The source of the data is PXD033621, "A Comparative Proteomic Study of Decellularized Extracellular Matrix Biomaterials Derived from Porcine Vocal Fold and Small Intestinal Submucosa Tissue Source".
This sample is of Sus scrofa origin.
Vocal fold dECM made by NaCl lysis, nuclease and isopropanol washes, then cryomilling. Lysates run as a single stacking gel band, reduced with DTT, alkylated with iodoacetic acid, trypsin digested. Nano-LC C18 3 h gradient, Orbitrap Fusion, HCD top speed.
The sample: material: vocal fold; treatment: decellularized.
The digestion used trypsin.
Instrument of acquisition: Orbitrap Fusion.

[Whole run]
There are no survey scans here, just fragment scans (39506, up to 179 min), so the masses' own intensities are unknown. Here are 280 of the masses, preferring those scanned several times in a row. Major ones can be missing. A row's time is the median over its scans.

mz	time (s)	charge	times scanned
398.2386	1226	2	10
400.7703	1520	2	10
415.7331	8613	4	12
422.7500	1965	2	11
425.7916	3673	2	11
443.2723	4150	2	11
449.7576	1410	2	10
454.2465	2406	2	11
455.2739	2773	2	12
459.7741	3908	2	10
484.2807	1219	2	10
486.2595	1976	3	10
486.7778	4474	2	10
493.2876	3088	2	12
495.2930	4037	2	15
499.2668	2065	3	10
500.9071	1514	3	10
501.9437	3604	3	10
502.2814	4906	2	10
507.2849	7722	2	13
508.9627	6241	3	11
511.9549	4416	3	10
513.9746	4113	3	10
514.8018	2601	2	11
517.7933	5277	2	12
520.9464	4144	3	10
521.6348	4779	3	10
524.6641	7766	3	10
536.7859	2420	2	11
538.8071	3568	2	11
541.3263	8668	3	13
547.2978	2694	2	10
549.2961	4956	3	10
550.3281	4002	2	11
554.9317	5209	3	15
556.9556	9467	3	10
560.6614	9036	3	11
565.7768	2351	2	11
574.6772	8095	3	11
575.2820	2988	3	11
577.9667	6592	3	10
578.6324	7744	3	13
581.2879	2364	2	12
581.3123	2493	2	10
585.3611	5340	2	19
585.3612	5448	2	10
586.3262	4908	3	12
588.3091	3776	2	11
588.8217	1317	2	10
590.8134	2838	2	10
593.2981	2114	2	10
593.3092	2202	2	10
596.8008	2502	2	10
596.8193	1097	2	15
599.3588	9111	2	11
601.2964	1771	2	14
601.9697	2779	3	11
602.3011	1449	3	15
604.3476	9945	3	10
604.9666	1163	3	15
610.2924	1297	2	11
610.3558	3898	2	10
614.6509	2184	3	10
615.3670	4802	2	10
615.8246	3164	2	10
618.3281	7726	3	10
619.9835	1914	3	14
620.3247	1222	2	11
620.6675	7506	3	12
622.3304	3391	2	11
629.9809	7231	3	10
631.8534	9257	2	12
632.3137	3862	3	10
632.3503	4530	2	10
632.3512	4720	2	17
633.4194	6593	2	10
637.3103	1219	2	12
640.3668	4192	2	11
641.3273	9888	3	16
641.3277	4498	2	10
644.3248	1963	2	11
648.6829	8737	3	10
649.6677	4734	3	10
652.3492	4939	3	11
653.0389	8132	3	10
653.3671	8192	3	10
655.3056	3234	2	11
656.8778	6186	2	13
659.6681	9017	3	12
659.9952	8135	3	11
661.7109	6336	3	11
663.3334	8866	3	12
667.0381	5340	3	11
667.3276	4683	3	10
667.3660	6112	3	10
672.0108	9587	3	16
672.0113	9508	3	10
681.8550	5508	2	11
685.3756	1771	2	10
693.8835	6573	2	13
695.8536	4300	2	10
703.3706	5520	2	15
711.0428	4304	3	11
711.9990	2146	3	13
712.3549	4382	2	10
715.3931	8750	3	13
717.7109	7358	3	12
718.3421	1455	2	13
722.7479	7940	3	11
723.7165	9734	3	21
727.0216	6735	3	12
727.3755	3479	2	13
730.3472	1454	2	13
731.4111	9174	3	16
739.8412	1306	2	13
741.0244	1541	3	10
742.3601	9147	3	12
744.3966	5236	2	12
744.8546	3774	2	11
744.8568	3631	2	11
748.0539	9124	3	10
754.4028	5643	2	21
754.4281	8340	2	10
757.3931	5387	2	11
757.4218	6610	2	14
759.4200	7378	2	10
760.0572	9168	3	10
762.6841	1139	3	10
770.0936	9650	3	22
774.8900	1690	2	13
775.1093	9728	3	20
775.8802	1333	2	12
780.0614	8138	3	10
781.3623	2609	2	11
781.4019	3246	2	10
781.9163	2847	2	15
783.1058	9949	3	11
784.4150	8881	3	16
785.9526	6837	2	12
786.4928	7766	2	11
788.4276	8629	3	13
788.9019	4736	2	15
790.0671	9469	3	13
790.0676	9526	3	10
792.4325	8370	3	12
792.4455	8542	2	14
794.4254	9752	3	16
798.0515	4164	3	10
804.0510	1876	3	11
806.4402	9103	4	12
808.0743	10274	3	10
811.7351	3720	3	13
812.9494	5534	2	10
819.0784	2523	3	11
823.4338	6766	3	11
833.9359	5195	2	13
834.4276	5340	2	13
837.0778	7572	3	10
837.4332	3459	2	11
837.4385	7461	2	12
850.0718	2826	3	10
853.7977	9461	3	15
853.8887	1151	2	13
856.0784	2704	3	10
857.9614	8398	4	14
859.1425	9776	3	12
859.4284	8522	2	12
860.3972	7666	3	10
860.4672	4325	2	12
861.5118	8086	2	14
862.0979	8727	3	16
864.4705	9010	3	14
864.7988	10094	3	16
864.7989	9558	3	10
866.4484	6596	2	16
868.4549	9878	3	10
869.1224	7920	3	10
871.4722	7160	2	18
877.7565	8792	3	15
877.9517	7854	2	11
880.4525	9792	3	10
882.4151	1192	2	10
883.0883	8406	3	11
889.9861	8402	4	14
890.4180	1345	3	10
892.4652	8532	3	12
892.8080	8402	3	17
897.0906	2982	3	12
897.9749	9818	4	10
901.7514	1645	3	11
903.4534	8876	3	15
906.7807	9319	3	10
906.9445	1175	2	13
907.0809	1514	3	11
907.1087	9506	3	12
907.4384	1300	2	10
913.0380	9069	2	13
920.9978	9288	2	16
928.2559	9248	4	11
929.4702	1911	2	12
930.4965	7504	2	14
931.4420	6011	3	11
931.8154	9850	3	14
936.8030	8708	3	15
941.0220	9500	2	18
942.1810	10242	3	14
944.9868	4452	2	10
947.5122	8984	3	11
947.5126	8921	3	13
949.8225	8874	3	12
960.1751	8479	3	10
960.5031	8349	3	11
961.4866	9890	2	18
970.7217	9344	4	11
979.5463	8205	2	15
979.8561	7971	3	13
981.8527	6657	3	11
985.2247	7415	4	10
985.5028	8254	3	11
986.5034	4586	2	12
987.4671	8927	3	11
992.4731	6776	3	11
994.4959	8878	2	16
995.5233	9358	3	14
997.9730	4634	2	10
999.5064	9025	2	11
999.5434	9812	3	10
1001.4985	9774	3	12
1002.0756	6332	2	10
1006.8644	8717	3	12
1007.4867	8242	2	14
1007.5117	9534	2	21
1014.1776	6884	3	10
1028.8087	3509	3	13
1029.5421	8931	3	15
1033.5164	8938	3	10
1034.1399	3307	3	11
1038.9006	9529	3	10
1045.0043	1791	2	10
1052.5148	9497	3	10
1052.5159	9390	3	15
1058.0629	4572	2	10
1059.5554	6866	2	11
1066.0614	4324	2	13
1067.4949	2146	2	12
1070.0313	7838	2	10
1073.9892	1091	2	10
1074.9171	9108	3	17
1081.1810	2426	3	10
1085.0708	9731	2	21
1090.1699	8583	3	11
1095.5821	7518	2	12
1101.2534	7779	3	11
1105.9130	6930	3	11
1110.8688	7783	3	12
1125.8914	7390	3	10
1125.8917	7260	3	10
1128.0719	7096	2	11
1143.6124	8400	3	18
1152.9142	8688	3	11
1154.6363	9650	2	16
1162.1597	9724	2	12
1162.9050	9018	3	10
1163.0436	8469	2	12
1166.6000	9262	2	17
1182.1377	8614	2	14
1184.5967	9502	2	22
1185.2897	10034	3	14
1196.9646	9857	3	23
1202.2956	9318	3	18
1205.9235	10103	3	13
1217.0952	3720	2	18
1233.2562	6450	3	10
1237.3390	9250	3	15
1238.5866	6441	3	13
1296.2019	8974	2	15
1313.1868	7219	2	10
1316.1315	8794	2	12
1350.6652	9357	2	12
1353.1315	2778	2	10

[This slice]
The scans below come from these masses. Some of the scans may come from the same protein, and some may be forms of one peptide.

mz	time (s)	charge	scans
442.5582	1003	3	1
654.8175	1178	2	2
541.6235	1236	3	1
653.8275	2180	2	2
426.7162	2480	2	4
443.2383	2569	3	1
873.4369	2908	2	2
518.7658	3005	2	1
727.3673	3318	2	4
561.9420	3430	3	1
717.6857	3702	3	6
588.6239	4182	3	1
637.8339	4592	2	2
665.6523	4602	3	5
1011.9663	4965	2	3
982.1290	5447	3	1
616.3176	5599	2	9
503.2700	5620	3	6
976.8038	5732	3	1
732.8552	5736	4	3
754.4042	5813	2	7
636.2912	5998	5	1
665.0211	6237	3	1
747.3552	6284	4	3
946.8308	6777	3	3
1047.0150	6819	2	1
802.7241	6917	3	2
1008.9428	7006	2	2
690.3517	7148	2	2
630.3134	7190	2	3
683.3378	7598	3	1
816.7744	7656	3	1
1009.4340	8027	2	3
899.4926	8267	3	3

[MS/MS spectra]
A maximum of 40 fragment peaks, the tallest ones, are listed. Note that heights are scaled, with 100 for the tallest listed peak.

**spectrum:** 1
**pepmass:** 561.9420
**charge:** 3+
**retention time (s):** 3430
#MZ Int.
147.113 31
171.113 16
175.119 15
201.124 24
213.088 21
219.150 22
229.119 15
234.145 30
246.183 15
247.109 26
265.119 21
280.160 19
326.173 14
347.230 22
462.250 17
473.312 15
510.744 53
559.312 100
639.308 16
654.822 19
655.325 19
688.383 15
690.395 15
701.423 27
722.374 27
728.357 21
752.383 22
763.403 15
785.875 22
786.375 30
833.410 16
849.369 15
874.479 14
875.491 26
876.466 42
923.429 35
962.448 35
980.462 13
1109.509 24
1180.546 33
What it could be:
* LN[Deamidated]FKAEEEYPDLSK (confident, 99%)
Protein: Creatine kinase M-type (CKM, Q5XLD3)
Fragment annotation: y1 at 147.113; a2 at 201.124; internal PD at 213.088; b2 at 229.119; y2 at 234.145; y5^2 at 280.160; internal PDL at 326.173; y3 at 347.230; y5 at 559.312; y11^2 at 654.822; y11^2 iso1 at 655.325; y6 at 722.374; y12^2 at 728.357; y13^2 at 785.875; y13^2 iso1 at 786.375; b7 at 833.410; b8 at 962.448; y8 at 980.462; y9 at 1109.509; y10 at 1180.546

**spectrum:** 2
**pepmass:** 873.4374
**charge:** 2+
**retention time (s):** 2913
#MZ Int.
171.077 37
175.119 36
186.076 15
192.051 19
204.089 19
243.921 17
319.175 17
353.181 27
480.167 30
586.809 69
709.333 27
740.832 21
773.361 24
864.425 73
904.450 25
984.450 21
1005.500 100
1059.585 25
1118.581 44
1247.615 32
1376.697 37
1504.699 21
What it could be:
* QIQEEITGNTEALSGR (probable, 90%)
Protein: Parvin alpha (A0A4X1TNJ3)
Fragment annotation: y1 at 175.119; y3 at 319.175; b3-NH3 at 353.181; precursor-H2O^2 at 864.425; y9 at 904.450; y10 at 1005.500; y11 at 1118.581; y12 at 1247.615

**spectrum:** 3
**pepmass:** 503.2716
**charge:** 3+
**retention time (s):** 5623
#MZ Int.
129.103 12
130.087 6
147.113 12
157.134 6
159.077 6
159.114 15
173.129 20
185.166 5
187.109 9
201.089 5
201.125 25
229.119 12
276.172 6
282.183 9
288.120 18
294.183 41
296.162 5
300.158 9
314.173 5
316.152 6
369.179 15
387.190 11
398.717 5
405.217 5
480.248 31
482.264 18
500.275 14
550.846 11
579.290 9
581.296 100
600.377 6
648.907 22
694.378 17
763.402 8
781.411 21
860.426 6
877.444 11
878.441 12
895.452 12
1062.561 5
What it could be:
* LSVEALNSLTGEFK (confident, 99%)
Protein: Creatine kinase M-type (CKM, Q5XLD3)
Fragment annotation: y1-H2O at 129.103; y1-NH3 at 130.087; y1 at 147.113; internal TG at 159.077; internal SV-CO at 159.114; a2 at 173.129; internal SV at 187.109; internal EA at 201.089; b2 at 201.125; internal VE at 229.119; y2-H2O at 276.172; b3-H2O at 282.183; internal TGE at 288.120; y2 at 294.183; internal EAL-H2O at 296.162; internal VEA at 300.158; internal EAL at 314.173; internal SVE at 316.152; internal SVEA at 387.190; y3-H2O at 405.217; y4 at 480.248; b5-H2O at 482.264; b5 at 500.275; y5 at 581.296; y6 at 694.378; y7-H2O at 763.402; y7 at 781.411; y8-H2O at 877.444; y8-H2O iso1 at 878.441; y8 at 895.452; y10-NH3 at 1062.561

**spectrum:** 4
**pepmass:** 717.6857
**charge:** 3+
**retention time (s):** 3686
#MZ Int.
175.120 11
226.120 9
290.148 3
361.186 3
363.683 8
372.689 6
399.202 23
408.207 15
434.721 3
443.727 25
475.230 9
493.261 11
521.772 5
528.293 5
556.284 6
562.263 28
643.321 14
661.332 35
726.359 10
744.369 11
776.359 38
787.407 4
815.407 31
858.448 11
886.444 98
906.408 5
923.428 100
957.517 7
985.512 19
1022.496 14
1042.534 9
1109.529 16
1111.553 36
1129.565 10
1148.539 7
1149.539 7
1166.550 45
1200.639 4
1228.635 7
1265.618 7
What it could be:
* RGTGGVDTAAVGSVFDVSNADR (confident, 99%)
Protein: Creatine kinase M-type (CKM, Q5XLD3)
Fragment annotation: y1 at 175.120; y2 at 290.148; y3 at 361.186; b8-H2O^2 at 363.683; b8^2 at 372.689; b9-H2O^2 at 399.202; b9^2 at 408.207; b10-H2O^2 at 434.721; b10^2 at 443.727; y4 at 475.230; b11^2 at 493.261; b12^2 at 521.772; b6 at 528.293; b13-H2O^2 at 556.284; y5 at 562.263; b7 at 643.321; y6 at 661.332; b8-H2O at 726.359; b8 at 744.369; y7 at 776.359; a9 at 787.407; b9 at 815.407; a10 at 858.448; b10 at 886.444; y8-NH3 at 906.408; y8 at 923.428; a11 at 957.517; b11 at 985.512; y9 at 1022.496; b12 at 1042.534; y10 at 1109.529; b13-H2O at 1111.553; b13 at 1129.565; y11-H2O at 1148.539; y11-H2O iso1 at 1149.539; y11 at 1166.550; a14 at 1200.639; b14 at 1228.635; y12 at 1265.618

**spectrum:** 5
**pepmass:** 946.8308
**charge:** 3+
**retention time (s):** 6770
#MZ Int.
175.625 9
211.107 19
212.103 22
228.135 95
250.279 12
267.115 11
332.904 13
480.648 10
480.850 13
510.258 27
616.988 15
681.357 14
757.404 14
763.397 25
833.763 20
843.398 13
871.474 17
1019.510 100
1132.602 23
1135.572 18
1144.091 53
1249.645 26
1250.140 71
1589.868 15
What it could be:
* LNIPNPSQTSVVVEDLLPNHSYVFR (possible, 60%)
* other (possible, 40%)
Protein: Integrin beta (ITGB4, A0A8D0UQH9), if the peptide is right
Fragment annotation: b2-NH3 at 211.107; internal PN at 212.103; b2 at 228.135; y8^2 at 510.258; y8 at 1019.510; y9 at 1132.602; y20-NH3^2 at 1135.572; y20^2 at 1144.091; y22^2 at 1249.645; b23-H2O^2 at 1250.140

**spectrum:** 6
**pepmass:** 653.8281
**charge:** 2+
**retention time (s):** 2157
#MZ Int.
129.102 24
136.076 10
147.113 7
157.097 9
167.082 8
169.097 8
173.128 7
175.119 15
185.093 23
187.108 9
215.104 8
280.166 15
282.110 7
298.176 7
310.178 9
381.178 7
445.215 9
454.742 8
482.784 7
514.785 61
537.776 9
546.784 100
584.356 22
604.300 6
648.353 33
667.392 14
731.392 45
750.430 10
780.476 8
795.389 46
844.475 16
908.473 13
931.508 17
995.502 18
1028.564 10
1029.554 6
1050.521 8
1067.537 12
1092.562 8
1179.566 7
What it could be:
* VDPSIM[Oxidation]GGM[Oxidation]IVR (confident, 99%)
Protein: ATP synthase peripheral stalk subunit OSCP, mitochondrial (ATP5PO, Q2EN81)
Fragment annotation: internal PS-CO at 157.097; internal PS-H2O at 167.082; y1 at 175.119; internal PS at 185.093; a2 at 187.108; b2 at 215.104; internal PSI-H2O at 280.166; internal PSI at 298.176; b4-H2O at 381.178; internal PSIM[Oxidation] at 445.215; y8^2 at 454.742; y10-CH4SO^2 at 514.785; y10-H2O^2 at 537.776; y10^2 at 546.784; y6-CH4SO at 584.356; y11^2 at 604.300; y6 at 648.353; y7-CH4SO at 731.392; y7 at 795.389; y8-CH4SO at 844.475; y8 at 908.473; y9-CH4SO at 931.508; y9 at 995.502; y10-CH4SO at 1028.564; y10 at 1092.562

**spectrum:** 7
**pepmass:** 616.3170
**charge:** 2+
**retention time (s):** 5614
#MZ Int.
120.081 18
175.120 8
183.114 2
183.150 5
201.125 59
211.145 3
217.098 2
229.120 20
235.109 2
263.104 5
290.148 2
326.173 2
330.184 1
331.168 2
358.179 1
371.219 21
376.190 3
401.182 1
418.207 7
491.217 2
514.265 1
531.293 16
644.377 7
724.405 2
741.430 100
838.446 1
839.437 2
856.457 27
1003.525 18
What it could be:
* DLFDPIIQDR (confident, 99%)
Protein: Creatine kinase M-type (CKM, Q5XLD3)
Fragment annotation: immonium F at 120.081; y1 at 175.120; internal PI-CO at 183.150; a2 at 201.125; internal PI at 211.145; b2 at 229.120; internal FD-CO at 235.109; internal FD at 263.104; y2 at 290.148; internal DPI at 326.173; b3-H2O at 358.179; y6^2 at 371.219; b3 at 376.190; y3-NH3 at 401.182; y3 at 418.207; b4 at 491.217; y4-NH3 at 514.265; y4 at 531.293; y5 at 644.377; y6-NH3 at 724.405; y6 at 741.430; y7-H2O at 838.446; y7-NH3 at 839.437; y7 at 856.457; y8 at 1003.525

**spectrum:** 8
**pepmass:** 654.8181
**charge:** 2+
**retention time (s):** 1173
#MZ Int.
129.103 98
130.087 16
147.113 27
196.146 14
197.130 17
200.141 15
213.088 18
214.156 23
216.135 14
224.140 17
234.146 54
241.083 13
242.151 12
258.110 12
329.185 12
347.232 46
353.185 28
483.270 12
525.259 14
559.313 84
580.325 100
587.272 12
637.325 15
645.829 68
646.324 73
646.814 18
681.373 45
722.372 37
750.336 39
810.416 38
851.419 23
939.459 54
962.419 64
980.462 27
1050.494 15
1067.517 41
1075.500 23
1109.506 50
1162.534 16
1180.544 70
Against scan 1, this peptide measures about 375.18 Da lighter. Shared peaks include that scan's y1, y2, y3, y5, y6, y8, y9 and y10. Shifted by that mass: scan 1's b8 to 587.272 (b5 here).
What it could be:
* KAEEEYPDLSK (confident, 99%)
Protein: Creatine kinase M-type (CKM, Q5XLD3)
Fragment annotation: y1-H2O at 129.103; y1-NH3 at 130.087; y1 at 147.113; b2 at 200.141; internal PD at 213.088; y2-H2O at 216.135; y2 at 234.146; b3 at 329.185; y3 at 347.232; y5 at 559.313; b5 at 587.272; y6 at 722.372; b6 at 750.336; y7 at 851.419; b8 at 962.419; y8 at 980.462; b9 at 1075.500; y9 at 1109.506; b10 at 1162.534; y10 at 1180.544

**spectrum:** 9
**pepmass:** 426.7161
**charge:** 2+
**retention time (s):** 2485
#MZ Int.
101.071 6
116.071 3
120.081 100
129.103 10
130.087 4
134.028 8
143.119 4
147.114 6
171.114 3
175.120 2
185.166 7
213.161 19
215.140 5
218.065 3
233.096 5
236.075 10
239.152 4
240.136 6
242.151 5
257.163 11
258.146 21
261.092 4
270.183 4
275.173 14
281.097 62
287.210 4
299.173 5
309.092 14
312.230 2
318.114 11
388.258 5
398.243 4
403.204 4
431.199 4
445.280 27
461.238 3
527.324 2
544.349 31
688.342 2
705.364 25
What it could be:
* FC[Carboxymethyl]VGLQK (confident, 99%)
Protein: Creatine kinase M-type (CKM, Q5XLD3)
Fragment annotation: immonium Q at 101.071; immonium F at 120.081; y1-H2O at 129.103; y1-NH3 at 130.087; internal GL-CO at 143.119; y1 at 147.114; internal GL at 171.114; internal C[Carboxymethyl]V-CO at 233.096; internal LQ at 242.151; y2-H2O at 257.163; y2-NH3 at 258.146; internal C[Carboxymethyl]V at 261.092; internal VGL at 270.183; y2 at 275.173; a2 at 281.097; internal GLQ at 299.173; b2 at 309.092; internal C[Carboxymethyl]VG at 318.114; y3 at 388.258; internal VGLQ at 398.243; internal C[Carboxymethyl]VGL at 431.199; y4 at 445.280; y5-NH3 at 527.324; y5 at 544.349; y6-NH3 at 688.342; y6 at 705.364

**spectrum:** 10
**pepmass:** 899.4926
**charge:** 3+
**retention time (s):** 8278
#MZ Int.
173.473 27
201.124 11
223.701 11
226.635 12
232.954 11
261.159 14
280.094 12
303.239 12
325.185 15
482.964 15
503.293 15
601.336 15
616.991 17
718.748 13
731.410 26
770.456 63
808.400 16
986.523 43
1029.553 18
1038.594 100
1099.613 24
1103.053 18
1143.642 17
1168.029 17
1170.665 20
What it could be:
* IFVEELLGQLQQQALSEPAVVQTR (probable, 90%)
Protein: Large ribosomal subunit protein bL28m (A0A480V5G3)
Fragment annotation: b2 at 261.159; y4 at 503.293; b6 at 731.410; y7 at 770.456; y9 at 986.523; b9 at 1029.553; y10 at 1099.613; y11 at 1170.665

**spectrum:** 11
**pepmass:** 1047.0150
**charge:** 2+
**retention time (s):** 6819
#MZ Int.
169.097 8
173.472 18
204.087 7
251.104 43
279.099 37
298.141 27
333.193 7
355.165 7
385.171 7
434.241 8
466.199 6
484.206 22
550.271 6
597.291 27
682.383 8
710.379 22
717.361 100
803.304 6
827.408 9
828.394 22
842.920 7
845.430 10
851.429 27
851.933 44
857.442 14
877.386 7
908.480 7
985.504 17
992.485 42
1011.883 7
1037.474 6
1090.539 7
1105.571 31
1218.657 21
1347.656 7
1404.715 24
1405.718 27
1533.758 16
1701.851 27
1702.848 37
What it could be:
* DYIPAEGELLFQPGETWK (confident, 99%)
Protein: Integrin beta (ITGB4, A0A8D0UQH9)
Fragment annotation: internal PA at 169.097; a2 at 251.104; b2 at 279.099; internal PAE at 298.141; y2 at 333.193; internal PGET at 385.171; y3 at 434.241; internal PAEGE at 484.206; internal PAEGEL at 597.291; y6 at 717.361; y7-H2O at 827.408; y7-NH3 at 828.394; y15-NH3^2 at 842.920; y15^2 at 851.429; y15^2 iso1 at 851.933; y8 at 992.485; y9 at 1105.571; y10 at 1218.657; y12 at 1404.715; y12 iso1 at 1405.718; y13 at 1533.758; y15 at 1701.851; y15 iso1 at 1702.848

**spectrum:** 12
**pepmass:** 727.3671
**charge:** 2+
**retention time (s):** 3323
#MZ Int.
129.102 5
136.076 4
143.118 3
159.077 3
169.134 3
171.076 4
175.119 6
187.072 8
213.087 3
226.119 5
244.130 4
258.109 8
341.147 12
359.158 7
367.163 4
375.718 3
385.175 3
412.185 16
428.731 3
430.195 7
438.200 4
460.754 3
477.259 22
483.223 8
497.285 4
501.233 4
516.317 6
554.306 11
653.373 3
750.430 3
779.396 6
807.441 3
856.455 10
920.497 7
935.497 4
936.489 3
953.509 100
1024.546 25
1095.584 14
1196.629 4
What it could be:
* DAATAAPPQDLLDR (confident, 99%)
Protein: Cytoskeleton-associated protein 4 (A0A480YZR2)
Fragment annotation: a2 at 159.077; y1 at 175.119; b2 at 187.072; internal PQ at 226.119; internal AAT at 244.130; b3 at 258.109; b4-H2O at 341.147; b4 at 359.158; b5-H2O at 412.185; y7^2 at 428.731; b5 at 430.195; internal PPQD at 438.200; y8^2 at 477.259; b6-H2O at 483.223; b6 at 501.233; y4 at 516.317; y7 at 856.455; y8-H2O at 935.497; y8-NH3 at 936.489; y8 at 953.509; y9 at 1024.546; y10 at 1095.584; y11 at 1196.629

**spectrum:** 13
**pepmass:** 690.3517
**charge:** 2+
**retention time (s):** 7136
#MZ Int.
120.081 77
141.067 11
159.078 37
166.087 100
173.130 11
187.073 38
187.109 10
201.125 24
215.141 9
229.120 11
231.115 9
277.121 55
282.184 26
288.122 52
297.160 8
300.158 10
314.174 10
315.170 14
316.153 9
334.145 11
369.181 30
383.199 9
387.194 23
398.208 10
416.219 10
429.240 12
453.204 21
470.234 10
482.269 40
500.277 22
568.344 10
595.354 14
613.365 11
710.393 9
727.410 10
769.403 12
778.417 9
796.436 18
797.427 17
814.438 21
Against scan 3, this peptide measures about 128.10 Da lighter. Recurring here: scan 3's b2 and b5. Moved by the same mass: that scan's y5 to 453.204 (y4 here).
What it could be:
* LSVEALNSLTGEF (confident, 99%)
Protein: Creatine kinase M-type (CKM, Q5XLD3)
Fragment annotation: immonium F at 120.081; internal TG-H2O at 141.067; internal TG at 159.078; y1 at 166.087; a2 at 173.130; internal GE at 187.073; internal SV at 187.109; b2 at 201.125; internal LT at 215.141; internal VE at 229.120; y2-H2O at 277.121; b3-H2O at 282.184; internal TGE at 288.122; internal LNS-H2O at 297.160; internal VEA at 300.158; internal EAL at 314.174; internal LNS at 315.170; internal SVE at 316.153; y3-H2O at 334.145; internal SVEA at 387.194; internal NSLT at 416.219; b4 at 429.240; y4 at 453.204; b5-H2O at 482.269; b5 at 500.277; b6-H2O at 595.354; b6 at 613.365; b7-NH3 at 710.393; b7 at 727.410; b8-H2O at 796.436; b8-NH3 at 797.427; b8 at 814.438

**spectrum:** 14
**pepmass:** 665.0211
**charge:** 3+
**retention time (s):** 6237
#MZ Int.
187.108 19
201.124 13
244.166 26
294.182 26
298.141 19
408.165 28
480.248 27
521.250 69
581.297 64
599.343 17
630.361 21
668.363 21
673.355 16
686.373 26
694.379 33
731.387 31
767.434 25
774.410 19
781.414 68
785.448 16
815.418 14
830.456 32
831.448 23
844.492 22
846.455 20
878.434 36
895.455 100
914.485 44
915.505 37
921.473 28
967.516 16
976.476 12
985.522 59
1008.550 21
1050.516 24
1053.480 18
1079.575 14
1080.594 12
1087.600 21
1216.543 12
Relative to scan 3, the neutral mass is about 485.25 Da heavier. The peaks in common include that scan's y2, y4, y5, y6, y7 and y8. Shifted by that mass: scan 3's b2 to 686.373 (b6 here), b5 to 985.522 (b9 here).
What it could be:
* AVEK[Carboxymethyl]LSVEALNSLTGEFK (likely, 70%)
* other (unlikely, 30%)
Protein: Creatine kinase M-type (CKM, Q5XLD3), if the peptide is right
Fragment annotation: internal SV at 187.108; internal LS at 201.124; y2 at 294.182; y4 at 480.248; y5 at 581.297; b5 at 599.343; b6-H2O at 668.363; b6 at 686.373; y6 at 694.379; b7-H2O at 767.434; y7 at 781.414; b7 at 785.448; y8-NH3 at 878.434; y8 at 895.455; b8 at 914.485; b9-H2O at 967.516; b9 at 985.522; y9 at 1008.550; y10 at 1079.575; b10-H2O at 1080.594

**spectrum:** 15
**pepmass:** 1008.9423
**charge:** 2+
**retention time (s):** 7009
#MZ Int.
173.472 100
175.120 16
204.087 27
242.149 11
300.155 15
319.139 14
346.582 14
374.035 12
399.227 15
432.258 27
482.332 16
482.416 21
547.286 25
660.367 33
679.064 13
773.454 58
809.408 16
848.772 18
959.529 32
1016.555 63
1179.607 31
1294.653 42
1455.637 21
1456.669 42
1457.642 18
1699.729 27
What it could be:
* NGFDQC[Carboxymethyl]DYGWLLDASVR (confident, 99%)
Protein: Versican core protein (VCAN, F1REZ2)
Fragment annotation: y1 at 175.120; internal LDA at 300.155; b3 at 319.139; y4 at 432.258; y5 at 547.286; y6 at 660.367; y7 at 773.454; y8 at 959.529; y9 at 1016.555; y10 at 1179.607; y11 at 1294.653; y12 at 1455.637

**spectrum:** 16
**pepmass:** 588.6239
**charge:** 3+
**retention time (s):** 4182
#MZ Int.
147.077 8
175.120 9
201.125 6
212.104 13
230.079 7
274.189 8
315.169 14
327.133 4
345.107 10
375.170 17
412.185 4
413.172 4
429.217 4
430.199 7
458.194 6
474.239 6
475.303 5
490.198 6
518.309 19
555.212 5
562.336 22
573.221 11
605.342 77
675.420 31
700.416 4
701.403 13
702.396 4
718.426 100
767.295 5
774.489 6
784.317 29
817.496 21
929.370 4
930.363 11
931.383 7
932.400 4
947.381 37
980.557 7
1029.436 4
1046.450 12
What it could be:
* GGDDLDPNYVLSSR[Deamidated]VR (probable, 90%)
Protein: Creatine kinase M-type (CKM, Q5XLD3) (or a close relative)
Fragment annotation: y1 at 175.120; internal LS at 201.125; internal PN at 212.104; b3 at 230.079; y2 at 274.189; internal DPN at 327.133; b4 at 345.107; internal PNY at 375.170; a5 at 430.199; b5 at 458.194; internal PNYV at 474.239; internal DPNY at 490.198; y4 at 518.309; b6-H2O at 555.212; b6 at 573.221; y5 at 605.342; y6-H2O at 700.416; y6-NH3 at 701.403; y6 at 718.426; b8-NH3 at 767.295; b8 at 784.317; y7 at 817.496; b9-H2O at 929.370; b9-NH3 at 930.363; b9 at 947.381; y8 at 980.557; b10 at 1046.450

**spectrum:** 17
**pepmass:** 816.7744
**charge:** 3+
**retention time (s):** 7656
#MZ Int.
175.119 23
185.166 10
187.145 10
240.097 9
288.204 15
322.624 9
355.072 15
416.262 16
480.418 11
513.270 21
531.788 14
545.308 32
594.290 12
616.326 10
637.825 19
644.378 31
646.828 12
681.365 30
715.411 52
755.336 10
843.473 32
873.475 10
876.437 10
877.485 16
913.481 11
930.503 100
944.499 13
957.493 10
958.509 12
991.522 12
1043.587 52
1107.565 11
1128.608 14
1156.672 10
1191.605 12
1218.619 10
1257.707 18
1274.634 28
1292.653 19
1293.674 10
What it could be:
* VLGNEPAPVNAETLLSQAVEQLR (confident, 99%)
Protein: Pleckstrin homology domain containing O2 (PLEKHO2, A0A8D0WER9)
Fragment annotation: y1 at 175.119; a2 at 185.166; y2 at 288.204; y3 at 416.262; b5 at 513.270; y4 at 545.308; y5 at 644.378; b7 at 681.365; y6 at 715.411; y7 at 843.473; b9 at 877.485; y8-NH3 at 913.481; y8 at 930.503; b10 at 991.522; y9 at 1043.587; y10 at 1156.672; b12 at 1191.605; y11 at 1257.707; b13-H2O at 1274.634; b13 at 1292.653

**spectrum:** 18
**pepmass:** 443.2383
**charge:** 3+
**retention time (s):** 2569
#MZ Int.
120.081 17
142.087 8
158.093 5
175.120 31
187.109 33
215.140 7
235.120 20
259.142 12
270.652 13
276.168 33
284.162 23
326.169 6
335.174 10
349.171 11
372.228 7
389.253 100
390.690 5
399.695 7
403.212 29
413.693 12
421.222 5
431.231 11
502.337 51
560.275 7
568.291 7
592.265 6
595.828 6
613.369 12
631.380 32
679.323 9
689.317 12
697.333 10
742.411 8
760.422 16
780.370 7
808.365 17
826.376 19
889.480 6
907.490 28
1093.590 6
What it could be:
* HPK[Carboxymethyl]FEEILTR (likely, 75%)
* other (unlikely, 25%)
Protein: Creatine kinase M-type (CKM, Q5XLD3), if the peptide is right
Fragment annotation: immonium F at 120.081; y1-NH3 at 158.093; y1 at 175.120; internal LT at 215.140; b2 at 235.120; y2-NH3 at 259.142; y2 at 276.168; internal PK[Carboxymethyl] at 284.162; b5^2 at 349.171; y3-NH3 at 372.228; y3 at 389.253; b3-H2O at 403.212; b6^2 at 413.693; b3 at 421.222; internal PK[Carboxymethyl]F at 431.231; y4 at 502.337; internal PK[Carboxymethyl]FE at 560.275; b4 at 568.291; internal K[Carboxymethyl]FEE at 592.265; y9^2 at 595.828; y5-H2O at 613.369; y5 at 631.380; b5-H2O at 679.323; internal PK[Carboxymethyl]FEE at 689.317; b5 at 697.333; y6-H2O at 742.411; y6 at 760.422; b6-H2O at 808.365; b6 at 826.376; y7-H2O at 889.480; y7 at 907.490; y8 at 1093.590

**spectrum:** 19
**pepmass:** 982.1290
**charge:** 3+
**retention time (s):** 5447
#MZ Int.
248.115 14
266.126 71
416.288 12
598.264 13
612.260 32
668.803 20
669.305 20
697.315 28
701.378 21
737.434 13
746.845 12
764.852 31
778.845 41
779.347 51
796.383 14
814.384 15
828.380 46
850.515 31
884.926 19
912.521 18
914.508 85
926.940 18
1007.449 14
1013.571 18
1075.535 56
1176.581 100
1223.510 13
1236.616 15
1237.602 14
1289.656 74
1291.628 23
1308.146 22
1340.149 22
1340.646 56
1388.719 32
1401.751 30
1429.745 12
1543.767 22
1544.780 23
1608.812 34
What it could be:
* AGHPFM[Oxidation]WNEHLGYVLTC[Carboxymethyl]PSNLGTGLR (probable, 90%)
Protein: Creatine kinase M-type (CKM, Q5XLD3)
Fragment annotation: b3-H2O at 248.115; b3 at 266.126; b10^2 at 612.260; b11^2 at 668.803; b11^2 iso1 at 669.305; b12^2 at 697.315; b13^2 at 778.845; b13^2 iso1 at 779.347; b14^2 at 828.380; b15^2 at 884.926; y9 at 914.508; b16-NH3^2 at 926.940; b17-NH3^2 at 1007.449; y10 at 1075.535; y11 at 1176.581; b10 at 1223.510; y12 at 1289.656; y22^2 at 1291.628; y23-CH4SO^2 at 1308.146; y23^2 at 1340.149; y23^2 iso1 at 1340.646; y13 at 1388.719; y15 at 1608.812

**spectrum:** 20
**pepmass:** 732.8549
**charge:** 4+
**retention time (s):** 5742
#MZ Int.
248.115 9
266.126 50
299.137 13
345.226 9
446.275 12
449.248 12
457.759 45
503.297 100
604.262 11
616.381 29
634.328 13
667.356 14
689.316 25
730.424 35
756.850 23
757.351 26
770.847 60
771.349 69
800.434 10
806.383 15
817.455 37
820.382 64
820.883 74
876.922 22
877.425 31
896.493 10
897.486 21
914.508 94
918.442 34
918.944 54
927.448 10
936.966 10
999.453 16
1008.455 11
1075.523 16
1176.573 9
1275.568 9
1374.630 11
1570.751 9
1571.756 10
Relative to scan 19, the neutral mass is about 15.97 Da lighter. The peaks in common include that scan's b3, y9, y10 and y11. Moved by the same mass, divided by the ion's charge: that scan's b10^2 to 604.262, b12^2 to 689.316, b13^2 to 770.847, b14^2 to 820.382, b15^2 to 876.922.
What it could be:
* AGHPFMWNEHLGYVLTC[Carboxymethyl]PSNLGTGLR (confident, 99%)
Protein: Creatine kinase M-type (CKM, Q5XLD3)
Fragment annotation: b3-H2O at 248.115; b3 at 266.126; internal PSN at 299.137; y3 at 345.226; y4 at 446.275; y9-NH3^2 at 449.248; y9^2 at 457.759; y5 at 503.297; b10^2 at 604.262; y6 at 616.381; b12^2 at 689.316; y7 at 730.424; b13^2 at 770.847; b13^2 iso1 at 771.349; y8-NH3 at 800.434; y8 at 817.455; b14^2 at 820.382; b14^2 iso1 at 820.883; b15^2 at 876.922; b15^2 iso1 at 877.425; y9-H2O at 896.493; y9-NH3 at 897.486; y9 at 914.508; b16-H2O^2 at 918.442; b16-H2O^2 iso1 at 918.944; b16^2 at 927.448; y10 at 1075.523; y11 at 1176.573

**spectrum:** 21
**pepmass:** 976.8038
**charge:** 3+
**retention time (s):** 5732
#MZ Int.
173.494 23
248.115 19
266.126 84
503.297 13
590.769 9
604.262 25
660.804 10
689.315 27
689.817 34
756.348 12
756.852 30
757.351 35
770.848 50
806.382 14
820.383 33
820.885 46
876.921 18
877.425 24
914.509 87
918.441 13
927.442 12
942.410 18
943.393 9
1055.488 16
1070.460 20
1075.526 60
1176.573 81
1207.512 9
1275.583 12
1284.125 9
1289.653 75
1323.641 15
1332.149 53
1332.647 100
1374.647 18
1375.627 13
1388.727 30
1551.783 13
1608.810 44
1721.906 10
The same neutral mass as scan 20, at another charge and at about the same time. Recurring here: that scan's b13^2, b14^2, b15^2, b16^2, y5, y9, y10 and y11.
What it could be:
* AGHPFMWNEHLGYVLTC[Carboxymethyl]PSNLGTGLR (probable, 90%)
Protein: Creatine kinase M-type (CKM, Q5XLD3)
Fragment annotation: b3-H2O at 248.115; b3 at 266.126; y5 at 503.297; b10^2 at 604.262; b11^2 at 660.804; b12^2 at 689.315; b12^2 iso1 at 689.817; b13^2 at 770.848; b14^2 at 820.383; b14^2 iso1 at 820.885; b15^2 at 876.921; b15^2 iso1 at 877.425; y9 at 914.509; b16-H2O^2 at 918.441; b16^2 at 927.442; b9 at 1070.460; y10 at 1075.526; y11 at 1176.573; b10 at 1207.512; y12 at 1289.653; y23-NH3^2 at 1323.641; y23^2 at 1332.149; y23^2 iso1 at 1332.647; y13 at 1388.727; y14 at 1551.783; y15 at 1608.810; y16 at 1721.906

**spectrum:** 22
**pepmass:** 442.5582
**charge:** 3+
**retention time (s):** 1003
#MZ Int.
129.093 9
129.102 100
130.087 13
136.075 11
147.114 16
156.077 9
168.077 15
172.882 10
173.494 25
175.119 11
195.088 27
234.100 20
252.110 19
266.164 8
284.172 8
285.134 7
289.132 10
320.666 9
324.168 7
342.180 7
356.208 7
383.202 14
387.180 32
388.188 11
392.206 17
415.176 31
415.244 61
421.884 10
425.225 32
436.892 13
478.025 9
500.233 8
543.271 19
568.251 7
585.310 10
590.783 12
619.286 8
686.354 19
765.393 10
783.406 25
What it could be:
* HGGYKPTDK[Carboxymethyl]HK (likely, 70%)
* other (unlikely, 30%)
Protein: Creatine kinase M-type (CKM, Q5XLD3), if the peptide is right
Fragment annotation: y1-H2O at 129.102; y1-NH3 at 130.087; immonium Y at 136.075; y1 at 147.114; b2 at 195.088; b3-H2O at 234.100; b3 at 252.110; y2-H2O at 266.164; y2 at 284.172; b6^2 at 320.666; y6-H2O^2 at 383.202; a4 at 387.180; y6^2 at 392.206; b4 at 415.176; precursor-NH3^3 at 436.892; b5 at 543.271; y4 at 585.310; y5 at 686.354; y6-H2O at 765.393; y6 at 783.406

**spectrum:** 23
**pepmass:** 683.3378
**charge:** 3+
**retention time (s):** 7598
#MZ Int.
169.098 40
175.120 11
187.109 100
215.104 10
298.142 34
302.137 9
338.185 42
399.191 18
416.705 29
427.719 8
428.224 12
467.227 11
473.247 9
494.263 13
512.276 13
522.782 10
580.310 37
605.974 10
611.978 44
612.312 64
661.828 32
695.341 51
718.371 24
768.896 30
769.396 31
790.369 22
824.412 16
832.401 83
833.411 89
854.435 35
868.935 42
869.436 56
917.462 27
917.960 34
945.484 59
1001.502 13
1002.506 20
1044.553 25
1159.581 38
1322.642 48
What it could be:
* DVPAETLYDVLHDIEYR (confident, 99%)
Protein: START domain-containing protein 10 (STARD10, A0A287A5S1)
Fragment annotation: internal PA at 169.098; y1 at 175.120; a2 at 187.109; b2 at 215.104; internal PAE at 298.142; internal AET at 302.137; y2 at 338.185; internal PAET at 399.191; y6^2 at 416.705; y3 at 467.227; y7^2 at 473.247; internal PAETL at 512.276; y8^2 at 522.782; y4 at 580.310; y15^3 at 611.978; y15^3 iso1 at 612.312; y10^2 at 661.828; y5 at 695.341; y11^2 at 718.371; y12^2 at 768.896; y12^2 iso1 at 769.396; y13-H2O^2 at 824.412; y6 at 832.401; y13^2 at 833.411; y14^2 at 868.935; y14^2 iso1 at 869.436; y15^2 at 917.462; y15^2 iso1 at 917.960; y7 at 945.484; y8 at 1044.553; y9 at 1159.581; y10 at 1322.642

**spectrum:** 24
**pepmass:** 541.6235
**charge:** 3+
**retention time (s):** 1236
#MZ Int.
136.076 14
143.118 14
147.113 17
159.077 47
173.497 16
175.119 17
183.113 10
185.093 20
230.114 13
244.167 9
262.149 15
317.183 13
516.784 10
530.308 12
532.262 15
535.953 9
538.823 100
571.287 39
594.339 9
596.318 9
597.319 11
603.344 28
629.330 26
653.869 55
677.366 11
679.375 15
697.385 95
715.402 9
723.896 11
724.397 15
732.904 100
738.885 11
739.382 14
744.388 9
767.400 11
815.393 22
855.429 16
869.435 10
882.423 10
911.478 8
What it could be:
* SAASTEPQGPRPVLGR (probable, 90%)
Protein: START domain-containing protein 10 (STARD10, A0A287A5S1)
Fragment annotation: b2 at 159.077; y1 at 175.119; b3 at 230.114; y10-NH3^2 at 530.308; precursor-NH3^3 at 535.953; y10^2 at 538.823; y11-H2O^2 at 594.339; y11^2 at 603.344; y12^2 at 653.869; y13^2 at 697.385; y14-H2O^2 at 723.896; y14-NH3^2 at 724.397; y14^2 at 732.904

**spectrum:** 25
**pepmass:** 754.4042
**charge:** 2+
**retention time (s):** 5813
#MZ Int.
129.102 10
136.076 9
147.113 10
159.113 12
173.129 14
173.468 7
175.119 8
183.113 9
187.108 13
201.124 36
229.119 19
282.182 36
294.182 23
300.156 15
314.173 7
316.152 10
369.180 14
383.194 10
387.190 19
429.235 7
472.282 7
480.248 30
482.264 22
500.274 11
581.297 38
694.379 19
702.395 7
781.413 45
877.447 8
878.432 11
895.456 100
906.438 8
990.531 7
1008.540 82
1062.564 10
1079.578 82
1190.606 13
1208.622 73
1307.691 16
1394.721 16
The same neutral mass as scan 3, at another charge, but 3 min later. Shared peaks include that scan's b5, y1, y2, y4, y5, y6, y7 and y8.
What it could be:
* LSVEALNSLTGEFK (confident, 99%)
Protein: Creatine kinase M-type (CKM, Q5XLD3)
Fragment annotation: y1-H2O at 129.102; y1 at 147.113; internal SV-CO at 159.113; a2 at 173.129; b2-H2O at 183.113; internal SV at 187.108; b2 at 201.124; internal VE at 229.119; b3-H2O at 282.182; y2 at 294.182; internal VEA at 300.156; internal EAL at 314.173; internal SVE at 316.152; internal SVEA at 387.190; b4 at 429.235; a5 at 472.282; y4 at 480.248; b5-H2O at 482.264; b5 at 500.274; y5 at 581.297; y6 at 694.379; y7 at 781.413; y8-H2O at 877.447; y8-NH3 at 878.432; y8 at 895.456; y9-H2O at 990.531; y9 at 1008.540; y10 at 1079.578; y11-H2O at 1190.606; y11 at 1208.622; y12 at 1307.691; y13 at 1394.721

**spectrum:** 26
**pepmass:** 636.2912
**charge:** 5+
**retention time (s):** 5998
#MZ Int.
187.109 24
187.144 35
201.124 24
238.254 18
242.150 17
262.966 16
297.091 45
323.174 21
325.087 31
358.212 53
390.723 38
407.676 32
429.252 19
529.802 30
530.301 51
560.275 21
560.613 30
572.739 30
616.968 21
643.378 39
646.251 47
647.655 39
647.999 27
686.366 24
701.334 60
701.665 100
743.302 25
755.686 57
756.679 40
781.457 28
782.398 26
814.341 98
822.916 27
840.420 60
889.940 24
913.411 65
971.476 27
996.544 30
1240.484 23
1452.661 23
What it could be:
* APHETYDVYC[Carboxymethyl]YVDHLDGDVFHITAPNK (probable, 90%)
Protein: Versican core protein (VCAN, F1REZ2)
Fragment annotation: internal YC[Carboxymethyl]-CO at 297.091; internal YC[Carboxymethyl] at 325.087; y3 at 358.212; y7^2 at 390.723; b7^2 at 407.676; y4 at 429.252; y5 at 530.301; y15^3 at 560.275; y15^3 iso1 at 560.613; y6 at 643.378; y17^3 at 647.655; y18^3 at 701.334; y18^3 iso1 at 701.665; internal PHETYD at 743.302; y19^3 at 755.686; y14^2 at 782.398; b7 at 814.341; b8 at 913.411

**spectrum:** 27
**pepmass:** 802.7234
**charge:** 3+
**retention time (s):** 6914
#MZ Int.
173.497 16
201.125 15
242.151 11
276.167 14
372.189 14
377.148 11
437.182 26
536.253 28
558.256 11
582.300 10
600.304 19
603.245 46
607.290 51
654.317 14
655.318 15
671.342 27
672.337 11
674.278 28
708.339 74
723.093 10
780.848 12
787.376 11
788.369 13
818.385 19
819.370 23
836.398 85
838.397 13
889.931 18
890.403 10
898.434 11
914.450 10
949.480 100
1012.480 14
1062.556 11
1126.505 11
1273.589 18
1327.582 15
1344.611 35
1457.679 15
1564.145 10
What it could be:
* ISGNLDAPEGGFDAILQTAVC[Carboxymethyl]TR (confident, 99%)
Protein: Integrin beta (ITGB4, A0A8D0UQH9)
Fragment annotation: b2 at 201.125; internal LQ at 242.151; y2 at 276.167; b4 at 372.189; internal GGFD at 377.148; y3 at 437.182; y4 at 536.253; b6-H2O at 582.300; b6 at 600.304; internal PEGGFD at 603.245; y5 at 607.290; b7-NH3 at 654.317; b7 at 671.342; y6 at 708.339; y7-H2O at 818.385; y7-NH3 at 819.370; y7 at 836.398; y8 at 949.480; y9 at 1062.556; b13 at 1273.589; b14-NH3 at 1327.582; b14 at 1344.611; b15 at 1457.679

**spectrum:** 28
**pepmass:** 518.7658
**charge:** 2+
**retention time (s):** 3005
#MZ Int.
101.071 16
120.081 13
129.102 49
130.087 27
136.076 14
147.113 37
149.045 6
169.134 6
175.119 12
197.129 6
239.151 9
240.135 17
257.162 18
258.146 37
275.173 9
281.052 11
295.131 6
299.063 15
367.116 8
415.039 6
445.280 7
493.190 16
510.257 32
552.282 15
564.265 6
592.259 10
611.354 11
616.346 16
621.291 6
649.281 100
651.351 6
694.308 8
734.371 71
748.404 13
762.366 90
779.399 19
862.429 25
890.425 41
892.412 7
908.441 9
Against scan 9, this peptide measures about 184.10 Da heavier. Shared peaks include scan 9's y1, y2 and y4. Moved by the same mass: that scan's b2 to 493.190 (b3 here).
What it could be:
* [Formyl]-RFC[Carboxymethyl]VGLQK (likely, 80%)
* other (unlikely, 20%)
Protein: Creatine kinase M-type (CKM, Q5XLD3), if the peptide is right
Fragment annotation: immonium Q at 101.071; immonium F at 120.081; y1-H2O at 129.102; y1-NH3 at 130.087; y1 at 147.113; y2-H2O at 257.162; y2-NH3 at 258.146; y2 at 275.173; y4 at 445.280; b3 at 493.190; precursor-NH3^2 at 510.257; a4 at 564.265; b4 at 592.259; b5 at 649.281; a6 at 734.371; b6 at 762.366; a7 at 862.429; b7 at 890.425

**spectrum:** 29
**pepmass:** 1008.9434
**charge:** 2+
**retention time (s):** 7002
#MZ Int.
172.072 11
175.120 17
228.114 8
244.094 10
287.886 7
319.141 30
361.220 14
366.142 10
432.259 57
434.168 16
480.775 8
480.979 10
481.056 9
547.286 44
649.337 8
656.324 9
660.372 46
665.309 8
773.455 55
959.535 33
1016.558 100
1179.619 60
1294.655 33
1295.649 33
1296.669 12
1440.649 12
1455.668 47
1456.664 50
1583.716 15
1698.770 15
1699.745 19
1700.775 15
Same precursor as scan 15 and at about the same time. Shared peaks include scan 15's y5, y6, y7, y8, y9, y10, y11 and y12.
What it could be:
* NGFDQC[Carboxymethyl]DYGWLLDASVR (confident, 99%)
Protein: Versican core protein (VCAN, F1REZ2)
Fragment annotation: b2 at 172.072; y1 at 175.120; internal DQ at 244.094; b3 at 319.141; y3 at 361.220; y4 at 432.259; b4 at 434.168; y5 at 547.286; y6 at 660.372; y7 at 773.455; y8 at 959.535; y9 at 1016.558; y10 at 1179.619; y11 at 1294.655; y11 iso1 at 1295.649; y12 at 1455.668; y12 iso1 at 1456.664; y13 at 1583.716

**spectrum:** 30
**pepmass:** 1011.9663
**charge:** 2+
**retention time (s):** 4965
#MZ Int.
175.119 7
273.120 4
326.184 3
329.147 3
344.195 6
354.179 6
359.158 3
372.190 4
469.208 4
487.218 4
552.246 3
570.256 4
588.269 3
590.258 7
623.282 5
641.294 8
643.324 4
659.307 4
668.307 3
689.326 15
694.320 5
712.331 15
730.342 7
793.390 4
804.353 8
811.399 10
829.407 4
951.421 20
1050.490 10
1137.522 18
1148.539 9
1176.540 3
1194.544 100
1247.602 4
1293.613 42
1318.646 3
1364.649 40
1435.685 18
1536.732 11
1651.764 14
What it could be:
* GTGGVDTAAVGSVFDVS[Formyl]NADR (probable, 85%)
* other (unlikely, 15%)
Protein: Creatine kinase M-type (CKM, Q5XLD3)
Fragment annotation: y1 at 175.119; b4 at 273.120; internal VS[Formyl]N at 329.147; a5 at 344.195; b5-H2O at 354.179; internal DTAA at 359.158; b5 at 372.190; b6-H2O at 469.208; b6 at 487.218; b7-H2O at 570.256; b7 at 588.269; y5 at 590.258; b8-H2O at 641.294; b8 at 659.307; y6 at 689.326; b9-H2O at 712.331; b9 at 730.342; y7 at 804.353; b10-H2O at 811.399; b10 at 829.407; y8 at 951.421; y9 at 1050.490; y10 at 1137.522; y11-H2O at 1176.540; y11 at 1194.544; y12 at 1293.613; y13 at 1364.649; y14 at 1435.685; y15 at 1536.732; y16 at 1651.764

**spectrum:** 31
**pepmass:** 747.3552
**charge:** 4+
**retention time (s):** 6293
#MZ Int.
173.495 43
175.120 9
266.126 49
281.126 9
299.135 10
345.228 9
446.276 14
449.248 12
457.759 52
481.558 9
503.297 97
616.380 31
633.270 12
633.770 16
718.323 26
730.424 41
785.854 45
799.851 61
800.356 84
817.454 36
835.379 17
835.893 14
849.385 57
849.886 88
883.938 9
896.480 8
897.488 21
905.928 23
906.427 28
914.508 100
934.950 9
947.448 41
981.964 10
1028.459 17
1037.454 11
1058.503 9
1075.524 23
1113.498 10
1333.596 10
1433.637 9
What it could be: unassigned

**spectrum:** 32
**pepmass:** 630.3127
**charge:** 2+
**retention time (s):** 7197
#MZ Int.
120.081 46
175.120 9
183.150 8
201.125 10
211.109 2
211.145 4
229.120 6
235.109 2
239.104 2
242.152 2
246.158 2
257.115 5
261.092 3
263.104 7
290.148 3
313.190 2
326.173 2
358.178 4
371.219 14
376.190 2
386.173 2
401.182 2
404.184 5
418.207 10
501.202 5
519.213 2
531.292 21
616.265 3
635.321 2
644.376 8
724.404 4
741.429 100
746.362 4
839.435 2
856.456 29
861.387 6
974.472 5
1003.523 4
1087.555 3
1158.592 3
Against scan 7, this peptide measures about 27.99 Da heavier. The peaks in common include scan 7's y2, y3, y4, y5, y6, y6^2, y7 and y8. Moved by the same mass: that scan's b2 to 257.115, b3 to 404.184, b4 to 519.213.
What it could be:
* [Formyl]-DLFDPIIQDR (likely, 80%)
* other (unlikely, 20%)
Protein: Creatine kinase M-type (CKM, Q5XLD3), if the peptide is right
Fragment annotation: immonium F at 120.081; y1 at 175.120; internal PI-CO at 183.150; internal PI at 211.145; a2 at 229.120; internal FD-CO at 235.109; b2-H2O at 239.104; internal IQ at 242.152; b2 at 257.115; internal FD at 263.104; y2 at 290.148; internal DPI at 326.173; y6^2 at 371.219; a3 at 376.190; b3-H2O at 386.173; y3-NH3 at 401.182; b3 at 404.184; y3 at 418.207; b4-H2O at 501.202; b4 at 519.213; y4 at 531.292; b5 at 616.265; y5 at 644.376; y6-NH3 at 724.404; y6 at 741.429; y7-NH3 at 839.435; y7 at 856.456; y8 at 1003.523

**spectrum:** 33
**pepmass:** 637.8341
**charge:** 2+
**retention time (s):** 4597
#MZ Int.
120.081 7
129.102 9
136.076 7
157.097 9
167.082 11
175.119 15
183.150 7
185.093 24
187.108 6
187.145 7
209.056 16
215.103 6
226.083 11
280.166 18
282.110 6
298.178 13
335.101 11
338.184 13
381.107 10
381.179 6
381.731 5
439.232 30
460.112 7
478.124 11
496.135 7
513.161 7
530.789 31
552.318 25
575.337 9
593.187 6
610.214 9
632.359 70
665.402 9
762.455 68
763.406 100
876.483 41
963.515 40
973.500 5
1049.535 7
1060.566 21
Compared with scan 6, this peptide measures about 31.99 Da lighter. Recurring here: scan 6's b2 and y1. Moved by the same mass, divided by the ion's charge: that scan's y7 to 763.406, y8 to 876.483, y9 to 963.515, y10 to 1060.566, y10^2 to 530.789.
What it could be:
* VDPSIMGGMIVR (confident, 99%)
Protein: ATP synthase peripheral stalk subunit OSCP, mitochondrial (ATP5PO, Q2EN81)
Fragment annotation: internal PS-CO at 157.097; internal PS-H2O at 167.082; y1 at 175.119; internal PS at 185.093; a2 at 187.108; b2 at 215.103; internal PSI-H2O at 280.166; internal PSI at 298.178; b4-H2O at 381.179; y10^2 at 530.789; y5 at 575.337; y6 at 632.359; y7 at 763.406; y8 at 876.483; y9 at 963.515; y10 at 1060.566

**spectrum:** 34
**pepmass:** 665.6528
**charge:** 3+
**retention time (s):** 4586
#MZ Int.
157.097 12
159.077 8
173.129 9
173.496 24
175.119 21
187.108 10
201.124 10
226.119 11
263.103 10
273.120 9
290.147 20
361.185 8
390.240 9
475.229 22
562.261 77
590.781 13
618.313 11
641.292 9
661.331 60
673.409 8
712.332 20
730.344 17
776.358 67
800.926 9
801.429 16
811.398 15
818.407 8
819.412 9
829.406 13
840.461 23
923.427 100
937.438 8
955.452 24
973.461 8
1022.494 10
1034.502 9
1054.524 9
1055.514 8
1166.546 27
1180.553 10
Compared with scan 30, the neutral mass is about 27.98 Da lighter. Recurring here: that scan's b4, b9, b10 and y1. Moved by the same mass: scan 30's y6 to 661.331, y7 to 776.358, y8 to 923.427, y9 to 1022.494, y11 to 1166.546.
What it could be:
* GTGGVDTAAVGSVFDVSNADR (confident, 99%)
Protein: Creatine kinase M-type (CKM, Q5XLD3)
Fragment annotation: internal GV at 157.097; b2 at 159.077; y1 at 175.119; internal SV at 187.108; internal FD at 263.103; b4 at 273.120; y2 at 290.147; y3 at 361.185; y4 at 475.229; y5 at 562.261; b8-H2O at 641.292; y6 at 661.331; b9-H2O at 712.332; b9 at 730.344; y7 at 776.358; b10-H2O at 811.398; b10 at 829.406; y8 at 923.427; b12-H2O at 955.452; b12 at 973.461; y9 at 1022.494; b13-H2O at 1054.524; y11 at 1166.546

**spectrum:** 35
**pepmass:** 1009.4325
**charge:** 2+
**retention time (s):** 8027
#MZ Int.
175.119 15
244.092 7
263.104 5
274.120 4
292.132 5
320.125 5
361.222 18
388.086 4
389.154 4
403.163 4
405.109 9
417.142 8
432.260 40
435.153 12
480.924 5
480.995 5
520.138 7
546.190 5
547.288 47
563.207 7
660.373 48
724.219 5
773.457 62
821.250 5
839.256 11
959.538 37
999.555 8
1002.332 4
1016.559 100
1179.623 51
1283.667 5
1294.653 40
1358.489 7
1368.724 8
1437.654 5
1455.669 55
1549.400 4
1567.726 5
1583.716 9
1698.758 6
Relative to scan 29, this peptide measures about 0.98 Da heavier. Recurring here: that scan's y6, y7, y8, y9, y10, y11, y12 and y13. Shifted by that mass: that scan's b3 to 320.125, b4 to 435.153.
What it could be:
* N[Deamidated]GFDQC[Carboxymethyl]DYGWLLDASVR (confident, 98%)
Protein: Versican core protein (VCAN, F1REZ2)
Fragment annotation: y1 at 175.119; internal FD at 263.104; a3 at 292.132; b3 at 320.125; y3 at 361.222; internal DQC[Carboxymethyl] at 405.109; b4-H2O at 417.142; y4 at 432.260; b4 at 435.153; internal DQC[Carboxymethyl]D at 520.138; b5-NH3 at 546.190; y5 at 547.288; b5 at 563.207; y6 at 660.373; y7 at 773.457; b7-H2O at 821.250; b7 at 839.256; y8 at 959.538; b8 at 1002.332; y9 at 1016.559; y10 at 1179.623; y11 at 1294.653; y12-H2O at 1437.654; y12 at 1455.669; y13 at 1583.716; y14 at 1698.758

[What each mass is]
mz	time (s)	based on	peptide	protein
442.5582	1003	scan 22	HGGYKPTDK[Carboxymethyl]HK (uncertain)	CKM, if the peptide is right
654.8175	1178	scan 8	KAEEEYPDLSK	CKM
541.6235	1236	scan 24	SAASTEPQGPRPVLGR	STARD10
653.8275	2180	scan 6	VDPSIM[Oxidation]GGM[Oxidation]IVR	ATP5PO
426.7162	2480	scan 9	FC[Carboxymethyl]VGLQK	CKM
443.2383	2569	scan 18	HPK[Carboxymethyl]FEEILTR (uncertain)	CKM, if the peptide is right
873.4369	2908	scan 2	QIQEEITGNTEALSGR	Parvin alpha (A0A4X1TNJ3)
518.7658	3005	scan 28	[Formyl]-RFC[Carboxymethyl]VGLQK (uncertain)	CKM, if the peptide is right
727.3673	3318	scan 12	DAATAAPPQDLLDR	Cytoskeleton-associated protein 4 (A0A480YZR2)
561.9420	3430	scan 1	LN[Deamidated]FKAEEEYPDLSK	CKM
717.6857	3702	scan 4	RGTGGVDTAAVGSVFDVSNADR	CKM
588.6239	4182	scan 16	GGDDLDPNYVLSSR[Deamidated]VR	CKM (or a close relative)
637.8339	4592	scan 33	VDPSIMGGMIVR	ATP5PO
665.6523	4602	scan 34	GTGGVDTAAVGSVFDVSNADR	CKM
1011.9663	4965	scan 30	GTGGVDTAAVGSVFDVS[Formyl]NADR	CKM
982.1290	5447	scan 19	AGHPFM[Oxidation]WNEHLGYVLTC[Carboxymethyl]PSNLGTGLR	CKM
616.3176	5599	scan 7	DLFDPIIQDR	CKM
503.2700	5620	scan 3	LSVEALNSLTGEFK	CKM
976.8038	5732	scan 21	AGHPFMWNEHLGYVLTC[Carboxymethyl]PSNLGTGLR	CKM
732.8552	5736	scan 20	AGHPFMWNEHLGYVLTC[Carboxymethyl]PSNLGTGLR	CKM
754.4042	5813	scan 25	LSVEALNSLTGEFK	CKM
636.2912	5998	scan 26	APHETYDVYC[Carboxymethyl]YVDHLDGDVFHITAPNK	VCAN
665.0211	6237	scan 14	AVEK[Carboxymethyl]LSVEALNSLTGEFK (uncertain)	CKM, if the peptide is right
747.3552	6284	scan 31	unknown	-
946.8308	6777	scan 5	LNIPNPSQTSVVVEDLLPNHSYVFR (uncertain)	ITGB4, if the peptide is right
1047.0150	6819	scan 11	DYIPAEGELLFQPGETWK	ITGB4
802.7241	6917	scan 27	ISGNLDAPEGGFDAILQTAVC[Carboxymethyl]TR	ITGB4
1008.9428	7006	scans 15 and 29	NGFDQC[Carboxymethyl]DYGWLLDASVR	VCAN
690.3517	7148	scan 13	LSVEALNSLTGEF	CKM
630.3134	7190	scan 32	[Formyl]-DLFDPIIQDR (uncertain)	CKM, if the peptide is right
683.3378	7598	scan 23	DVPAETLYDVLHDIEYR	STARD10
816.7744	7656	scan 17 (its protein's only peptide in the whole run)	VLGNEPAPVNAETLLSQAVEQLR	PLEKHO2 (rests on one peptide)
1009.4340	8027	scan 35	N[Deamidated]GFDQC[Carboxymethyl]DYGWLLDASVR	VCAN
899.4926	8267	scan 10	IFVEELLGQLQQQALSEPAVVQTR	Large ribosomal subunit protein bL28m (A0A480V5G3)

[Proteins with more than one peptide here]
- Scans 1, 3, 4, 7, 8, 9, 13, 16, 19, 20, 21, 25, 30 and 34: 10 peptides of Creatine kinase M-type (CKM, Q5XLD3). These scans cover residues 12-25, 87-96, 117-132, 157-170, 253-259, 267-292 and 320-341 of its 381 residues. 1 of the peptides could also come from a close relative. Scans 14, 18, 22, 28 and 32 may belong here too.
- Scans 11 and 27: 2 peptides of Integrin beta (ITGB4, A0A8D0UQH9). These scans cover residues 225-247 and 1039-1056 of its 1868 residues. Scan 5 may belong here too.
- Scans 15, 26, 29 and 35: 2 peptides of Versican core protein (VCAN, F1REZ2). These scans cover residues 309-335 and 364-380 of its 3456 residues.
- Scans 23 and 24: 2 peptides of START domain-containing protein 10 (STARD10, A0A287A5S1). These scans cover residues 186-201 and 258-274 of its 473 residues.